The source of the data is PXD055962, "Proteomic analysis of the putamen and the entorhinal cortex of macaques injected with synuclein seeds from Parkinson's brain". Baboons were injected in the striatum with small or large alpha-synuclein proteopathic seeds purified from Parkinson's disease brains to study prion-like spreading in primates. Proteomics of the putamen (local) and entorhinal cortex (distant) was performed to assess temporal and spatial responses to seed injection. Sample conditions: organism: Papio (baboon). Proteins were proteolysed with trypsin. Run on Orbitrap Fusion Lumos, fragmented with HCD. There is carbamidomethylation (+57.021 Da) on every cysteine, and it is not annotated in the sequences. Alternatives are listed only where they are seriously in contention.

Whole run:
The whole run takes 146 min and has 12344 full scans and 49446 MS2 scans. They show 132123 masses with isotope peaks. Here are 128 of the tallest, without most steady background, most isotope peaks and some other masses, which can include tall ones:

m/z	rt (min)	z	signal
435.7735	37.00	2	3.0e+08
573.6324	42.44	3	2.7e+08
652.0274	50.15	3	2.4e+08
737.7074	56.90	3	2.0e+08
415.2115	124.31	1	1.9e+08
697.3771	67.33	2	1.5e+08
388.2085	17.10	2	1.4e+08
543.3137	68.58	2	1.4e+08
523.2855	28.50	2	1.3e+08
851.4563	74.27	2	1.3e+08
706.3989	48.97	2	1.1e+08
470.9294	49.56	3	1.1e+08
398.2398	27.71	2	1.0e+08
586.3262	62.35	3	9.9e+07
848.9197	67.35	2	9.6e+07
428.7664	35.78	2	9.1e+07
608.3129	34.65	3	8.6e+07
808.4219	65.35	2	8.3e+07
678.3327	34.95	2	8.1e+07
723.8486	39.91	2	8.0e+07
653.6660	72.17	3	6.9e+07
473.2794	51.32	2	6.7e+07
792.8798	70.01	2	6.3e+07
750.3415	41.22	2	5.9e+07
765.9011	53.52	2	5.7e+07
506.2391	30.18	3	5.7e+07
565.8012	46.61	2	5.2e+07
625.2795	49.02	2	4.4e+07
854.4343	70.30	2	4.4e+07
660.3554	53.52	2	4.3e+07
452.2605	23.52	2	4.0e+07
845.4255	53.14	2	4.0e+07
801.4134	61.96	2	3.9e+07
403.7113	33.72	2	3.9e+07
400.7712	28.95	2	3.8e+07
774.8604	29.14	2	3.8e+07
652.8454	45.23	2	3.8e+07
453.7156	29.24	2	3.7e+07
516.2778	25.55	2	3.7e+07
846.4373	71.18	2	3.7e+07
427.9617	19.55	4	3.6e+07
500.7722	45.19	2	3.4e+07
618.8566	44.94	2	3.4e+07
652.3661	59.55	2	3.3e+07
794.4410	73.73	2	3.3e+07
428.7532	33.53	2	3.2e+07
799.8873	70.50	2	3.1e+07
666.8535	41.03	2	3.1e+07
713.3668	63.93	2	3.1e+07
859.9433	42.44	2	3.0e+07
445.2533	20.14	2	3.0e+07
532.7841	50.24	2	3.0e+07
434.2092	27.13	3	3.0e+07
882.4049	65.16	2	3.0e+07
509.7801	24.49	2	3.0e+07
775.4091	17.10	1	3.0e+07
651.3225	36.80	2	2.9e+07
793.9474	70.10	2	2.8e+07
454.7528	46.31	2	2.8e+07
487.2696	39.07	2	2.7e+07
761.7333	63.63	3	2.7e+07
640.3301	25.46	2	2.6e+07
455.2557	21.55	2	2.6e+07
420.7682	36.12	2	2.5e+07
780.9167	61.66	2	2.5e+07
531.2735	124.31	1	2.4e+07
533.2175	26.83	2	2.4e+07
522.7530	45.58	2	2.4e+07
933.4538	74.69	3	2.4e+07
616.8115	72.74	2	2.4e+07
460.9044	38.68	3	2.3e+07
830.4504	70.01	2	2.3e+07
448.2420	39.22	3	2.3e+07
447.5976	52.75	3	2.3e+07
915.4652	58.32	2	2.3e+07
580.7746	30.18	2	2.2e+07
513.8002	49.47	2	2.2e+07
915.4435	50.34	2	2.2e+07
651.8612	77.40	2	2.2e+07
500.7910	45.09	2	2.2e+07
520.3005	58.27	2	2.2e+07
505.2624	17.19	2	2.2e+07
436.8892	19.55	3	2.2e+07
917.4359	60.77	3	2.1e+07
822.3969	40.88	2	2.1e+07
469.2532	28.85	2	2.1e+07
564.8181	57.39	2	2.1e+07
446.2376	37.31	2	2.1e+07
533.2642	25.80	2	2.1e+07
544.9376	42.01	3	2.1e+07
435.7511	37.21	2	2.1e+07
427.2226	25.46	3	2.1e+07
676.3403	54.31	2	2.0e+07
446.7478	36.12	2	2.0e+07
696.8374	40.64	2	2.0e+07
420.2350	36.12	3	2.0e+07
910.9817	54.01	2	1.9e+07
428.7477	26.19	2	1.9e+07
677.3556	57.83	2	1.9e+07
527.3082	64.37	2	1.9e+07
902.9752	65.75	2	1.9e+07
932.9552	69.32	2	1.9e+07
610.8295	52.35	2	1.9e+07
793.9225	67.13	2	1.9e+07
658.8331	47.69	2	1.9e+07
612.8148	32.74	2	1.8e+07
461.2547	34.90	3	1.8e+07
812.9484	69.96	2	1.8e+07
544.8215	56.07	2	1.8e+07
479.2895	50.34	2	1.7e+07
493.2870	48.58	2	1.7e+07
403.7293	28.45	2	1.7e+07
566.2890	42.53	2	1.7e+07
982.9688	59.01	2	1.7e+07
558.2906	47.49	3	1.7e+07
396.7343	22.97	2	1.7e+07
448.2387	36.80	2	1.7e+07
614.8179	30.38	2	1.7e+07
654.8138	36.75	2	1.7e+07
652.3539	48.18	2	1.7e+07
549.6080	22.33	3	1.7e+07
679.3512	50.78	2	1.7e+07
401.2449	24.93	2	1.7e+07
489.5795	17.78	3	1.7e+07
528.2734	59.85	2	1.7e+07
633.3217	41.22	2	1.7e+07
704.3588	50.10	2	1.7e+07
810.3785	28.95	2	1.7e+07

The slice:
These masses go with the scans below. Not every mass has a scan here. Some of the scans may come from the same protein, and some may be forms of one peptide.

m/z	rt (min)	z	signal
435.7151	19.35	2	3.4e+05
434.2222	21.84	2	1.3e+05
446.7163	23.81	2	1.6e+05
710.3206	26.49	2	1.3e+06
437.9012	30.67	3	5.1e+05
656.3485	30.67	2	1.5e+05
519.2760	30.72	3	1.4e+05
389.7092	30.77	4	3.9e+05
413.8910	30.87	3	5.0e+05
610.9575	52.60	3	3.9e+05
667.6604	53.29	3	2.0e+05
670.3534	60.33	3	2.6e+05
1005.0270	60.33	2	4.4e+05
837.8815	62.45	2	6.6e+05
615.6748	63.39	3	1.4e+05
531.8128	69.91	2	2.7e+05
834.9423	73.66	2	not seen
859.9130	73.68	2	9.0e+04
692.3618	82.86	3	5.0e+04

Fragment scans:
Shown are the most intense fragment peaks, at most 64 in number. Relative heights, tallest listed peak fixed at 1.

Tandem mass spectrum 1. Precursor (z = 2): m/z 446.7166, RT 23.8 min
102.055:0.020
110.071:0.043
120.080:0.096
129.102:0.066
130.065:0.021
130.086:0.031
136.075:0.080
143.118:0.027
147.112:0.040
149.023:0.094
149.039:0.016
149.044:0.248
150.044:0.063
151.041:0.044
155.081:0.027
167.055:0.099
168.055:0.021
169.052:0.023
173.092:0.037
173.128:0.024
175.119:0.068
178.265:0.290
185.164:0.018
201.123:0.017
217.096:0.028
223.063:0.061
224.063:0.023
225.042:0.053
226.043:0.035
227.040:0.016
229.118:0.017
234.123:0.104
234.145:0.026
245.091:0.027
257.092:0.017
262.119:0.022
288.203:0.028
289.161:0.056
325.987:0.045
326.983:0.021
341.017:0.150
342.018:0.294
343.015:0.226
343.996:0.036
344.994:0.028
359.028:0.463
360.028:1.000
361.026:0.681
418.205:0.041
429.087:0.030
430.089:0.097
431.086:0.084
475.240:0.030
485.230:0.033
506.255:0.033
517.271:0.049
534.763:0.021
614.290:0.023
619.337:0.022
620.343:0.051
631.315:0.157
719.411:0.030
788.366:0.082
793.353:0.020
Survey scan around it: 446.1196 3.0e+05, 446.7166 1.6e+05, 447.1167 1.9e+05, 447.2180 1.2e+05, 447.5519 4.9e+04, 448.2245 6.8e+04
Assignments:
175.119 → y1
289.161 → y2
418.205 → y3
517.271 → y4
631.315 → y5
262.119 → b2
614.290 → y5-NH3
245.091 → b2-NH3
234.123 → a2
102.055 → E immonium
120.080 → F immonium
Potential peptides: {"NFNVENR": 0.90}
Protein: NADH dehydrogenase [ubiquinone] 1 alpha subcomplex assembly factor 4 (NDUFAF4, A0A8I5N6Z9, Papio anubis)

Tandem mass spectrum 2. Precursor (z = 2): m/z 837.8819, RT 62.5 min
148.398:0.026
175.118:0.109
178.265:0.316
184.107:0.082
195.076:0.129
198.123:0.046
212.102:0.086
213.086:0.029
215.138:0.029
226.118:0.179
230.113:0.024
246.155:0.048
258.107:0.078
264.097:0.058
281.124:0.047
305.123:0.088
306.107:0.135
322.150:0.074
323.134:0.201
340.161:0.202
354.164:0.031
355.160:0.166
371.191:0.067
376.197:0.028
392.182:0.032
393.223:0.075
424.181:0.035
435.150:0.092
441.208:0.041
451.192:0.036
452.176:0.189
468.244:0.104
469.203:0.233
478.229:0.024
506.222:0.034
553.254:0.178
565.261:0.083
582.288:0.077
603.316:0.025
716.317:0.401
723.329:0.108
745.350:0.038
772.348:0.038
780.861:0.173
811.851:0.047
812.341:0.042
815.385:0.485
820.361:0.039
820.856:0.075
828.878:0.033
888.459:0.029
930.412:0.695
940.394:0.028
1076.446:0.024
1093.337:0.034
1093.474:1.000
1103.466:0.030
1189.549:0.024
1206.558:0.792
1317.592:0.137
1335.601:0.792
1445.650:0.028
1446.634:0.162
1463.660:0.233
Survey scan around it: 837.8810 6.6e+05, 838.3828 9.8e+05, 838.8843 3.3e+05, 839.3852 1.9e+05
Assignments:
175.118 → y1
246.155 → y2
393.223 → y3
553.254 → y4
716.317 → y5
815.385 → y6
930.412 → y7
1093.474 → y8
1206.558 → y9
1335.601 → y10
1463.660 → y11
780.861 → y12^2
212.102 → b2
340.161 → b3
469.203 → b4
582.288 → b5
745.350 → b6
376.197 → y3-NH3
1076.446 → y8-NH3
1317.592 → y10-H2O
1445.650 → y11-H2O
1446.634 → y11-NH3
723.329 → y11-H2O^2
772.348 → y12-NH3^2
195.076 → b2-NH3
322.150 → b3-H2O
323.134 → b3-NH3
451.192 → b4-H2O
452.176 → b4-NH3
565.261 → b5-NH3
184.107 → a2
441.208 → a4
828.878 → p-H2O^2
198.123 → internal-PQ-CO
226.118 → internal-PQ
230.113 → internal-QE-CO
258.107 → internal-QE
355.160 → internal-PQE
371.191 → internal-QEL
392.182 → internal-LYD
468.244 → internal-PQEL
Potential peptides: {"NPQELYDVYCFAR": 0.99}
Protein: Neurocan core protein (NCAN, A0A0A0MXI6, Papio anubis)

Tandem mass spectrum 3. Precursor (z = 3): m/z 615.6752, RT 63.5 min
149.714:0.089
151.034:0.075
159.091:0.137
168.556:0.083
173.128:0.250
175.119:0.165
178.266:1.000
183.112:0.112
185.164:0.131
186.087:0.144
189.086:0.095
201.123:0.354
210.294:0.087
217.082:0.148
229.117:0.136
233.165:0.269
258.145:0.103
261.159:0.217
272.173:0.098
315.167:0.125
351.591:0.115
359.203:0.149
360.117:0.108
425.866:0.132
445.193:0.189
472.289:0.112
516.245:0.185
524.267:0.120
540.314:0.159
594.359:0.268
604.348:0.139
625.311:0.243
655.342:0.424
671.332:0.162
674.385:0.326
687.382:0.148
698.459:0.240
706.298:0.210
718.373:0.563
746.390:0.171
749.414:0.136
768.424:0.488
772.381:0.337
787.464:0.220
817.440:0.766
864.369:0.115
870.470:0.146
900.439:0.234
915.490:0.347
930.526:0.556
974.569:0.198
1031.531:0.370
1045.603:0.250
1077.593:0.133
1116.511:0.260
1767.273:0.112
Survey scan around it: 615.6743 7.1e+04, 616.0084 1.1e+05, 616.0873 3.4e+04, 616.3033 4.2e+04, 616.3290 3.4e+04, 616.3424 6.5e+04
Assignments:
718.373 → y6
817.440 → y7
930.526 → y8
1077.593 → y9
229.117 → b2
655.342 → b6
768.424 → b7
915.490 → b8
524.267 → b5-NH3
201.123 → a2
315.167 → internal-SNI
Potential peptides: {"DLKPSNIFLVDTNQIK": 0.90}
Protein: Interferon-induced, double-stranded RNA-activated protein kinase (EIF2AK2, A0A096NH56, Papio anubis)

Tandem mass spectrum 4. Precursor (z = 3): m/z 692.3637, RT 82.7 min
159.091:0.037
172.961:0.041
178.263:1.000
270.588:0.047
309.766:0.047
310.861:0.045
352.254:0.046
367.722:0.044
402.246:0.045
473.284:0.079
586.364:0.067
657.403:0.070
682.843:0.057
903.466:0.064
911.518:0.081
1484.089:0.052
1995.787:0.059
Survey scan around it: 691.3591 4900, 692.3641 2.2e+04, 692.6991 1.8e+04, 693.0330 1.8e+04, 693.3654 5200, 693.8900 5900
Assignments:
402.246 → y3
473.284 → y4
586.364 → y5
657.403 → y6
903.466 → y8
Potential peptides: {"AAASLDTVALSATDMALALNR": 0.90}
Protein: Ryanodine receptor 2 (RYR2, A0A2I3MCG7, Papio anubis)

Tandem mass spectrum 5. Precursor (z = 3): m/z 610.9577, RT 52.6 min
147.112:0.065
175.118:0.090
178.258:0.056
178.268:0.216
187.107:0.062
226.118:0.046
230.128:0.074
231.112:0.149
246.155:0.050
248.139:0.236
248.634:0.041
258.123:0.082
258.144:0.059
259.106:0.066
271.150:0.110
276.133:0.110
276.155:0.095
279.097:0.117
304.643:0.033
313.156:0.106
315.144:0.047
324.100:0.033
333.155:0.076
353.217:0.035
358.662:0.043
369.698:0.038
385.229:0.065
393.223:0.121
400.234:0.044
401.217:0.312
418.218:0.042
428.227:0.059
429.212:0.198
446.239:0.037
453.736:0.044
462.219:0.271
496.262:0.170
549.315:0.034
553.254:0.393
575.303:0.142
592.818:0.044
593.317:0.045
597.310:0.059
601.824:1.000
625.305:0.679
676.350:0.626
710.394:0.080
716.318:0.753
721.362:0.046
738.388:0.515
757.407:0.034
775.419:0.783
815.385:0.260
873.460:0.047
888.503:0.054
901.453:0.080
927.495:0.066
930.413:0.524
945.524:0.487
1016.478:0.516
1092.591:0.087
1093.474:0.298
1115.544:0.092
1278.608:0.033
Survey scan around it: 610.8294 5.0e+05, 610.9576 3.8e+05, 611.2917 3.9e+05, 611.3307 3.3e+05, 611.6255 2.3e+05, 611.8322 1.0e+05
Compared with scan 2, the neutral mass is about 156.10 Da heavier. The peaks in common include scan 2's y1, y2, y3, y4, y5, y6, y7 and y8. Shifted by that mass: scan 2's b3 to 496.262 (b4 here), b4 to 625.305 (b5 here), b5 to 738.388 (b6 here), b6 to 901.453 (b7 here).
Assignments:
175.118 → y1
246.155 → y2
393.223 → y3
553.254 → y4
716.318 → y5
358.662 → y5^2
815.385 → y6
930.413 → y7
1093.474 → y8
271.150 → b2
496.262 → b4
248.634 → b4^2
625.305 → b5
313.156 → b5^2
738.388 → b6
369.698 → b6^2
901.453 → b7
1016.478 → b8
1115.544 → b9
1278.608 → b10
304.643 → b5-NH3^2
721.362 → b6-NH3
597.310 → a5
710.394 → a6
873.460 → a7
226.118 → internal-PQ
279.097 → internal-YD
324.100 → internal-YC
Potential peptides: {"RNPQELYDVYCFAR": 0.99}
Protein: Neurocan core protein (NCAN, A0A0A0MXI6, Papio anubis)
Likely also present: QFGIVTIGEEK (2+), giving y1 147.112, b2 276.133, y2 276.155, b3 333.155, b4 446.239, y4 462.219, y5 575.303, y6 676.350, y7 775.419, y8 888.503, y9 945.524, y10 1092.591

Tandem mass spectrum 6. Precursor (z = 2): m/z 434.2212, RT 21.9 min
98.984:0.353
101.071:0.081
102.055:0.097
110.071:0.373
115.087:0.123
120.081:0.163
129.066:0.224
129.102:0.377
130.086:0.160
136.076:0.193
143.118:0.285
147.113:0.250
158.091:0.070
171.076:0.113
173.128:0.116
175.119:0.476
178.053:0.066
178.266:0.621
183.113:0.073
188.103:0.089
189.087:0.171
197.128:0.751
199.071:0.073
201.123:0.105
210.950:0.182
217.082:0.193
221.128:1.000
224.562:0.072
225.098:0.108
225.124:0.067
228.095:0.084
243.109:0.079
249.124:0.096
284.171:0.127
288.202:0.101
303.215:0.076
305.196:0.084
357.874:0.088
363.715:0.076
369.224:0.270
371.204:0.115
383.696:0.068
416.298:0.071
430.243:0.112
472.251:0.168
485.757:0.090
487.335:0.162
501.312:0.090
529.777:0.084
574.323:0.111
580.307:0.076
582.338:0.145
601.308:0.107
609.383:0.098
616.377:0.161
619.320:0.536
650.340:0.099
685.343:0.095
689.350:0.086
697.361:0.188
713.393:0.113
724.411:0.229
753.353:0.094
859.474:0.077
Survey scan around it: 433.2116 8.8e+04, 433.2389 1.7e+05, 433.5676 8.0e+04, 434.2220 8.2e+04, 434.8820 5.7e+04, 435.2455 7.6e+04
Assignments:
147.113 → y1
284.171 → y2
371.204 → y3
472.251 → y4
619.320 → y5
383.696 → y6^2
249.124 → b2
129.102 → y1-H2O
130.086 → y1-NH3
601.308 → y5-H2O
221.128 → a2
110.071 → H immonium
120.081 → F immonium
Potential peptides: {"TFFTSHK": 0.99}
Protein: CKLF like MARVEL transmembrane domain containing 5 (CMTM5, A0A2I3LVV0, Papio anubis)

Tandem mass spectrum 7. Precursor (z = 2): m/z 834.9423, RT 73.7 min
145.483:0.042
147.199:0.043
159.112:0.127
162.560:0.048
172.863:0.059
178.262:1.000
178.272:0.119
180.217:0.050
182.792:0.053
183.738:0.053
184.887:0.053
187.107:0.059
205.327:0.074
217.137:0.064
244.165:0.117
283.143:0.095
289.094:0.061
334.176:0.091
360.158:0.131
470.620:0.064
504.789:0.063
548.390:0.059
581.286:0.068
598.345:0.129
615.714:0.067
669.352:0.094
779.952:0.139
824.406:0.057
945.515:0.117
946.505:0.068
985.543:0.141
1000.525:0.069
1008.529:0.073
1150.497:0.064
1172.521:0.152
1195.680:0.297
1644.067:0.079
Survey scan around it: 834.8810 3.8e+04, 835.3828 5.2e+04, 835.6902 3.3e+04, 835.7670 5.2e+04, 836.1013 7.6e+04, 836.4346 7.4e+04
Assignments: none
Potential peptides: unknown

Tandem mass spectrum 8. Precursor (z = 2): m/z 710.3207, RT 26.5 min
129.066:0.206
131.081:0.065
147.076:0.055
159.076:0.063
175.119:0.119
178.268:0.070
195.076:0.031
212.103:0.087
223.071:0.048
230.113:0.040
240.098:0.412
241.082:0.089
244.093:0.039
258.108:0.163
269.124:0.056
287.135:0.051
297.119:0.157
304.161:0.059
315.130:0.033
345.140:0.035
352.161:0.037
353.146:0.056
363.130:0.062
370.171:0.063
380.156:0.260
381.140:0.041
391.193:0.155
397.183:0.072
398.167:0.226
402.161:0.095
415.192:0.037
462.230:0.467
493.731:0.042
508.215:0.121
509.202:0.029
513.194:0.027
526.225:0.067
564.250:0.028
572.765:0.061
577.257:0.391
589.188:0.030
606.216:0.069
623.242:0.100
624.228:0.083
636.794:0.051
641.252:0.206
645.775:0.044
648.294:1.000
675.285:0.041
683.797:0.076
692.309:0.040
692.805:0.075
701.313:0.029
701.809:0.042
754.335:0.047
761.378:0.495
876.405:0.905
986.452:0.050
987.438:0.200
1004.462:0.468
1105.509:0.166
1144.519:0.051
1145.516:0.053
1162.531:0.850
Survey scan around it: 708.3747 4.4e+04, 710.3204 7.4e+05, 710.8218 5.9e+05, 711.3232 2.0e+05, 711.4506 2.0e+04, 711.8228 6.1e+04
Assignments:
175.119 → y1
304.161 → y2
391.193 → y3
462.230 → y4
577.257 → y5
648.294 → y6
761.378 → y7
876.405 → y8
1004.462 → y9
1105.509 → y10
1162.531 → y11
258.108 → b2
315.130 → b3
986.452 → y9-H2O
987.438 → y9-NH3
493.731 → y9-H2O^2
1144.519 → y11-H2O
1145.516 → y11-NH3
572.765 → y11-H2O^2
636.794 → y12-H2O^2
240.098 → b2-H2O
241.082 → b2-NH3
297.119 → b3-H2O
398.167 → b4-H2O
526.225 → b5-H2O
641.252 → b6-H2O
754.335 → b7-H2O
230.113 → a2
287.135 → a3
701.313 → p-H2O^2
701.809 → p-NH3^2
131.081 → internal-GT-CO
159.076 → internal-GT
244.093 → internal-QD
345.140 → internal-TQD
402.161 → internal-GTQD
415.192 → internal-QGTQ
Potential peptides: {"EQGTQDIADASER": 0.99}
Protein: Neurocan core protein (NCAN, A0A0A0MXI6, Papio anubis)

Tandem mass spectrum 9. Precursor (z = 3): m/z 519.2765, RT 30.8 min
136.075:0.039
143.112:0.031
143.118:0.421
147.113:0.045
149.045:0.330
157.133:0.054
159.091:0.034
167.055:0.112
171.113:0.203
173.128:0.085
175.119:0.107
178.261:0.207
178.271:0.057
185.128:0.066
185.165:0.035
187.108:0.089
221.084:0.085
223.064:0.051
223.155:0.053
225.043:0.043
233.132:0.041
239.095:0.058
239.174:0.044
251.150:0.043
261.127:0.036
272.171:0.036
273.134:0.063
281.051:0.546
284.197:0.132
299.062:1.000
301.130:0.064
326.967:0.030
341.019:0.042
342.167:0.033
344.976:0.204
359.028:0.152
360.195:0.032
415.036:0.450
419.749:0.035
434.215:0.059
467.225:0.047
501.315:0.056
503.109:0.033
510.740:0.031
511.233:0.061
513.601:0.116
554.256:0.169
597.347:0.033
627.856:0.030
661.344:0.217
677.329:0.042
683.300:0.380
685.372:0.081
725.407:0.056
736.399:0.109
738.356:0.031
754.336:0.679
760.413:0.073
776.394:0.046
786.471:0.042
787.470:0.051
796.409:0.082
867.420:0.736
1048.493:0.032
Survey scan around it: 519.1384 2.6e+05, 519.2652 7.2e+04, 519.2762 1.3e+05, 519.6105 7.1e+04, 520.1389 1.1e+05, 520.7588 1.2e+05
Assignments:
175.119 → y1
272.171 → y2
501.315 → y4
661.344 → y5
760.413 → y6
627.856 → y10^2
685.372 → y11^2
342.167 → b5^2
796.409 → b6
513.601 → p-NH3^3
159.091 → W immonium
Potential peptides: {"WDRPQIVCTKPR": 0.90}
Protein: Neurocan core protein (NCAN, A0A0A0MXI6, Papio anubis)

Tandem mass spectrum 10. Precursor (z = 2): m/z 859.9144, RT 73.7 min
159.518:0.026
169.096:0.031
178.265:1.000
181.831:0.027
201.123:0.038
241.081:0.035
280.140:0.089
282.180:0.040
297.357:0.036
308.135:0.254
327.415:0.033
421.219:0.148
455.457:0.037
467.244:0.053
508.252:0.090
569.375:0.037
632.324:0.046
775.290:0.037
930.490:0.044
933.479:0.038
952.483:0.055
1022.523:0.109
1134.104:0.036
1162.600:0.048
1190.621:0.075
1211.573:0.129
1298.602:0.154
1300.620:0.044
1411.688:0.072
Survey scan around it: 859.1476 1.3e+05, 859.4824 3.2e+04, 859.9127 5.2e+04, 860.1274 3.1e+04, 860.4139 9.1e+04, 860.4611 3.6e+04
Assignments:
632.324 → y5
1211.573 → y10
1298.602 → y11
1411.688 → y12
308.135 → b3
421.219 → b4
508.252 → b5
280.140 → a3
Potential peptides: {"(ac)-AGHLSPGFFMEELNK": 0.90}
Protein: Interferon-induced, double-stranded RNA-activated protein kinase (EIF2AK2, A0A096NH56, Papio anubis)

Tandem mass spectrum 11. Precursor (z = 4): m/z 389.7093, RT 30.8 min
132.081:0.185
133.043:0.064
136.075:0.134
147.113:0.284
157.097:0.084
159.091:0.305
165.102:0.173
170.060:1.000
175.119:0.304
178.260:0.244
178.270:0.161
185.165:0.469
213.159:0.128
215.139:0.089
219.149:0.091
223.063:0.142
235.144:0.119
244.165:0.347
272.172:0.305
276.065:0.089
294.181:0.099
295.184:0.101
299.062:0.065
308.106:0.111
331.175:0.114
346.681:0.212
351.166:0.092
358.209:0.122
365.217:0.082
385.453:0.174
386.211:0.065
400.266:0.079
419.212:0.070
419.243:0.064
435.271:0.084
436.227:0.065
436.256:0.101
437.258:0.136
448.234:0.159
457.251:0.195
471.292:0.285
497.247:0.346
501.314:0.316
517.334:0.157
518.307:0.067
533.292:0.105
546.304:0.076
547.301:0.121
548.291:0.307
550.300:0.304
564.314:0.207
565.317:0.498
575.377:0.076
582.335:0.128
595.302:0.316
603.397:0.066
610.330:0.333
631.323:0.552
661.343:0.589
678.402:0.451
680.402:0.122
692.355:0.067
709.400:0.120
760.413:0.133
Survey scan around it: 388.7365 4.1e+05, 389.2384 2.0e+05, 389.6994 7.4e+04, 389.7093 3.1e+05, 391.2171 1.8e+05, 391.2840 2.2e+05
The same neutral mass as scan 9, in a different charge state and at about the same time. Shared peaks include scan 9's y1, y2, y4, y5 and y6.
Assignments:
175.119 → y1
272.172 → y2
400.266 → y3
501.314 → y4
661.343 → y5
331.175 → y5^2
760.413 → y6
457.251 → y11^3
385.453 → p-NH3^4
497.247 → internal-DRPQ
133.043 → C(cam) immonium
159.091 → W immonium
Potential peptides: {"WDRPQIVCTKPR": 0.99}
Protein: Neurocan core protein (NCAN, A0A0A0MXI6, Papio anubis)

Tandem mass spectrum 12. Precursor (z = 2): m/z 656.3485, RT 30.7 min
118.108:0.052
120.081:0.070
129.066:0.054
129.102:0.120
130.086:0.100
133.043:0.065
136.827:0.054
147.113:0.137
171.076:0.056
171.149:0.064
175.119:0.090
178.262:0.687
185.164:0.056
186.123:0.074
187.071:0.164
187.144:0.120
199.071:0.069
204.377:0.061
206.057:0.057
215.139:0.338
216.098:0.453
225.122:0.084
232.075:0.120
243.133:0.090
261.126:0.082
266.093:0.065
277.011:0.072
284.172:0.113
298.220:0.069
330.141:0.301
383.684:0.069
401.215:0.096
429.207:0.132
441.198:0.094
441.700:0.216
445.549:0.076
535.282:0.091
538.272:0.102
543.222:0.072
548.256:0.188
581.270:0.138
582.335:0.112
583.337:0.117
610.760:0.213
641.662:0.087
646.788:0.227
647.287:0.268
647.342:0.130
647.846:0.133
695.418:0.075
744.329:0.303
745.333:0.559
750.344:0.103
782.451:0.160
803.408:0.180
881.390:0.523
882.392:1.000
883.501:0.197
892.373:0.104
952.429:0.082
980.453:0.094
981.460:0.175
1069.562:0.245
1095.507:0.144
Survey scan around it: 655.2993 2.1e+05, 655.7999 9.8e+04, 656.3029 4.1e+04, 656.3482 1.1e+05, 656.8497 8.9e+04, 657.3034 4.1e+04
Assignments:
147.113 → y1
284.172 → y2
582.335 → y5
695.418 → y6
782.451 → y7
883.501 → y8
1069.562 → y10
535.282 → y10^2
243.133 → b2
129.102 → y1-H2O
130.086 → y1-NH3
225.122 → b2-H2O
215.139 → a2
647.342 → p-H2O^2
647.846 → p-H2O^2+i
Potential peptides: {"EIGETSLAQVHK": 0.99}
Protein: Neurocan core protein (NCAN, A0A0A0MXI6, Papio anubis)

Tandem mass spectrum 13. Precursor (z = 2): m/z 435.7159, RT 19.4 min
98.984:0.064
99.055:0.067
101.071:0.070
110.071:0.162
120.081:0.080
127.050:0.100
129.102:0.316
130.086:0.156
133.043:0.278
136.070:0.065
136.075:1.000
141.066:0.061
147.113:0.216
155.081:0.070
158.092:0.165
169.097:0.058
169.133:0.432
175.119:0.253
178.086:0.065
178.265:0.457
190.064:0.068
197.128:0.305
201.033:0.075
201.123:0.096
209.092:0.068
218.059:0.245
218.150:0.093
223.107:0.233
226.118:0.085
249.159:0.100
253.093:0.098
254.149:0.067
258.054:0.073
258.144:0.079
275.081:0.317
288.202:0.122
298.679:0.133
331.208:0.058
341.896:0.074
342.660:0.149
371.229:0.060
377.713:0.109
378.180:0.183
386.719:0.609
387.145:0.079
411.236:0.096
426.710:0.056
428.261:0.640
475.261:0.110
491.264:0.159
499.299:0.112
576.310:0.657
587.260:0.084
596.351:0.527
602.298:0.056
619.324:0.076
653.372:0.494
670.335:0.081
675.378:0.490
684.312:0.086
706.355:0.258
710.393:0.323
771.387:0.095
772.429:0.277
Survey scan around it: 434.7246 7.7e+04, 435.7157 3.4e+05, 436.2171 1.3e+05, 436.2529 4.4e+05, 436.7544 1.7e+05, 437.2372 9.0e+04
Assignments:
175.119 → y1
331.208 → y3
428.261 → y4
499.299 → y5
596.351 → y6
298.679 → y6^2
653.372 → y7
710.393 → y8
218.059 → b2
275.081 → b3
158.092 → y1-NH3
411.236 → y4-NH3
133.043 → a1
190.064 → a2
426.710 → p-H2O^2
226.118 → internal-GPA
254.149 → internal-PGV
Potential peptides: {"CGGPAPGVR": 0.99}
Protein: Neurocan core protein (NCAN, A0A0A0MXI6, Papio anubis)
Likely also present: YSQICAK (2+), giving y1 147.113, y2 218.150, y3 378.180, y4 491.264, y5 619.324, y6 706.355

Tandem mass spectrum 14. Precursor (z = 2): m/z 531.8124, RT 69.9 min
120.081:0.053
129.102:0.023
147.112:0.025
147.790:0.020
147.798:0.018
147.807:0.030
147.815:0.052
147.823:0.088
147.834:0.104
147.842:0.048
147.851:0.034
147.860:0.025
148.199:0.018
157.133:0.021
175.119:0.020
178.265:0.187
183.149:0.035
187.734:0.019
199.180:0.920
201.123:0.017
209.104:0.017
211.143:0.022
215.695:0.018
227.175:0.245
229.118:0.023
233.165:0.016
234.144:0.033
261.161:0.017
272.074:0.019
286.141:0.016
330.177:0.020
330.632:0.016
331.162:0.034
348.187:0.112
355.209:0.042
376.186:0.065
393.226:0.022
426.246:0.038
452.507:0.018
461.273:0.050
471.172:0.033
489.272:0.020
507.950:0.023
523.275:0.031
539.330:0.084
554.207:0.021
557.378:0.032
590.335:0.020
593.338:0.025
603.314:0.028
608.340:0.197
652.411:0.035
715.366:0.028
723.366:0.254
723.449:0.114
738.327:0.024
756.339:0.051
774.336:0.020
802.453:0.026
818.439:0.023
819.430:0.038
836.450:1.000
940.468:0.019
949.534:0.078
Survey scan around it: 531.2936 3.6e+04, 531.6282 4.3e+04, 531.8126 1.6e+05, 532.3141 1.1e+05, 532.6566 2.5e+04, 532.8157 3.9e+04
Assignments:
147.112 → y1
234.144 → y2
348.187 → y3
461.273 → y4
608.340 → y5
723.366 → y6
836.450 → y7
949.534 → y8
227.175 → b2
129.102 → y1-H2O
330.177 → y3-H2O
331.162 → y3-NH3
590.335 → y5-H2O
818.439 → y7-H2O
819.430 → y7-NH3
199.180 → a2
201.123 → internal-LD-CO
229.118 → internal-LD
233.165 → internal-FL-CO
261.161 → internal-FL
376.186 → internal-LDF
489.272 → internal-ILDF
120.081 → F immonium
Potential peptides: {"LILDFLNSK": 0.99}
Protein: WD repeat domain 47 (WDR47, A0A2I3NEE6, Papio anubis)

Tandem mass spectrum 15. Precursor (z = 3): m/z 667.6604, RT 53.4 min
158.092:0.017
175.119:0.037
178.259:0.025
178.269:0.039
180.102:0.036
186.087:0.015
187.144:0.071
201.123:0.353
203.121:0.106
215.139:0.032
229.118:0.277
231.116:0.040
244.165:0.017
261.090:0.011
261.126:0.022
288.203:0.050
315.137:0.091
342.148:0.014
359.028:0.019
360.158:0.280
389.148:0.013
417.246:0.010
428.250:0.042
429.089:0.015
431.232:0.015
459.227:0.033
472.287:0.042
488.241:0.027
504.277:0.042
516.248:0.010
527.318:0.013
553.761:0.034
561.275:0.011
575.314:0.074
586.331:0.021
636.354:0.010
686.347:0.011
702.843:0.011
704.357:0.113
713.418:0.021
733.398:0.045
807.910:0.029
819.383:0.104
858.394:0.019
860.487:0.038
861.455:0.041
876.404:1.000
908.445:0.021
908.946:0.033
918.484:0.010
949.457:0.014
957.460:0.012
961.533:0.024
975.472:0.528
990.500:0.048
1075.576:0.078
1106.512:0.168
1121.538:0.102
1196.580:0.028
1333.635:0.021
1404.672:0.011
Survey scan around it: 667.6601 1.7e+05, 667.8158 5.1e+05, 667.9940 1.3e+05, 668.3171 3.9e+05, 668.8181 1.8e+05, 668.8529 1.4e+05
Assignments:
175.119 → y1
288.203 → y2
918.484 → y8
1196.580 → y10
1333.635 → y11
1404.672 → y12
702.843 → y12^2
807.910 → y14^2
908.445 → y16^2
186.087 → b2
158.092 → a2
908.946 → y16^2+i
Potential peptides: {"NASNPLAHYDTTADEILR": 0.90}
Protein: Cystathionine beta-synthase (CBS, A0A096NIQ5, Papio anubis)
Likely also present: DLMVGDEASELR (2+), giving b2 229.118, b3 360.158, y3 417.246, b4 459.227, y4 504.277, b5 516.248, y5 575.314, y6 704.357, y7 819.383, y8 876.404, y9 975.472, y10 1106.512

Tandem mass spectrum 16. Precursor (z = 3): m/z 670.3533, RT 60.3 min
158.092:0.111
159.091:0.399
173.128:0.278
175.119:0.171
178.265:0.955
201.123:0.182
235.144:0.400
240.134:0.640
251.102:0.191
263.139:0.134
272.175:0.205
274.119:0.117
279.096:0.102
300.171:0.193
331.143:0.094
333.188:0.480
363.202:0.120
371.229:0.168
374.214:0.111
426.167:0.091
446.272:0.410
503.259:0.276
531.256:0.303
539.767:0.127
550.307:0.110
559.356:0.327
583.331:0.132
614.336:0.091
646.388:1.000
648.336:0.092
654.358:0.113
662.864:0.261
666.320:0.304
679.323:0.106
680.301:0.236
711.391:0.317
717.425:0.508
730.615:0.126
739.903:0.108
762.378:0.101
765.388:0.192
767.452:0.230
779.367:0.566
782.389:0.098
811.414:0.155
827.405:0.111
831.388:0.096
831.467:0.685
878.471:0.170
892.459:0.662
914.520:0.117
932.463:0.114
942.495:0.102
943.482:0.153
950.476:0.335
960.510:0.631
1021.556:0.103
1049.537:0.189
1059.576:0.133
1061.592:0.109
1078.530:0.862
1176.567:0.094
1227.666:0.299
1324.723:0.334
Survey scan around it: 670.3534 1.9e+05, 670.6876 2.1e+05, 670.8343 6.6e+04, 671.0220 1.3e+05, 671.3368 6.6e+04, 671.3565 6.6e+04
Assignments:
175.119 → y1
333.188 → y3
446.272 → y4
559.356 → y5
646.388 → y6
717.425 → y7
831.467 → y8
960.510 → y9
1059.576 → y10
1227.666 → y12
614.336 → y12^2
1324.723 → y13
662.864 → y13^2
711.391 → y14^2
739.903 → y15^2
371.229 → b4
531.256 → b5
782.389 → b8
950.476 → b10
1049.537 → b11
158.092 → y1-NH3
942.495 → y9-H2O
943.482 → y9-NH3
240.134 → b3-H2O
932.463 → b10-H2O
1021.556 → a11
173.128 → internal-TV-CO
201.123 → internal-TV
274.119 → internal-LC
331.143 → internal-LCG
363.202 → internal-PPPA
Potential peptides: {"GTVLCGPPPAVENASLIGTR": 0.99}
Protein: Neurocan core protein (NCAN, A0A0A0MXI6, Papio anubis)

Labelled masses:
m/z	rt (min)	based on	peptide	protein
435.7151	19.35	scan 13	CGGPAPGVR	NCAN
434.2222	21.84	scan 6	TFFTSHK	CMTM5
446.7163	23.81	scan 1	NFNVENR	NDUFAF4
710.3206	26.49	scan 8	EQGTQDIADASER	NCAN
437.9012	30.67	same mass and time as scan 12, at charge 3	EIGETSLAQVHK	NCAN
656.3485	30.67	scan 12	EIGETSLAQVHK	NCAN
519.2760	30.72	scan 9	WDRPQIVCTKPR	NCAN
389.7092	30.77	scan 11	WDRPQIVCTKPR	NCAN
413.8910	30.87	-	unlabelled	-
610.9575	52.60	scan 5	RNPQELYDVYCFAR	NCAN
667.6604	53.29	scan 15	NASNPLAHYDTTADEILR	CBS
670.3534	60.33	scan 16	GTVLCGPPPAVENASLIGTR	NCAN
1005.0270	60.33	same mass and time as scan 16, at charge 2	GTVLCGPPPAVENASLIGTR	NCAN
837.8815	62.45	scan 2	NPQELYDVYCFAR	NCAN
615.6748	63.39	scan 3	DLKPSNIFLVDTNQIK	EIF2AK2
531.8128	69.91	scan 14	LILDFLNSK	WDR47
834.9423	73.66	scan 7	unlabelled	-
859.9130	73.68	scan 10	(ac)-AGHLSPGFFMEELNK	EIF2AK2
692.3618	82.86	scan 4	AAASLDTVALSATDMALALNR	RYR2

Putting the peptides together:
- Scans 2, 5, 8, 9, 11, 12, 13 and 16: 7 peptides of Neurocan core protein (NCAN, A0A0A0MXI6, Papio anubis). These scans cover residues 23-35, 243-256, 325-333, 707-718, 1210-1229 and 1263-1274 of its 1320 residues.
- Scans 3 and 10: 2 peptides of Interferon-induced, double-stranded RNA-activated protein kinase (EIF2AK2, A0A096NH56, Papio anubis). These scans cover residues 2-16 and 412-427 of its 548 residues.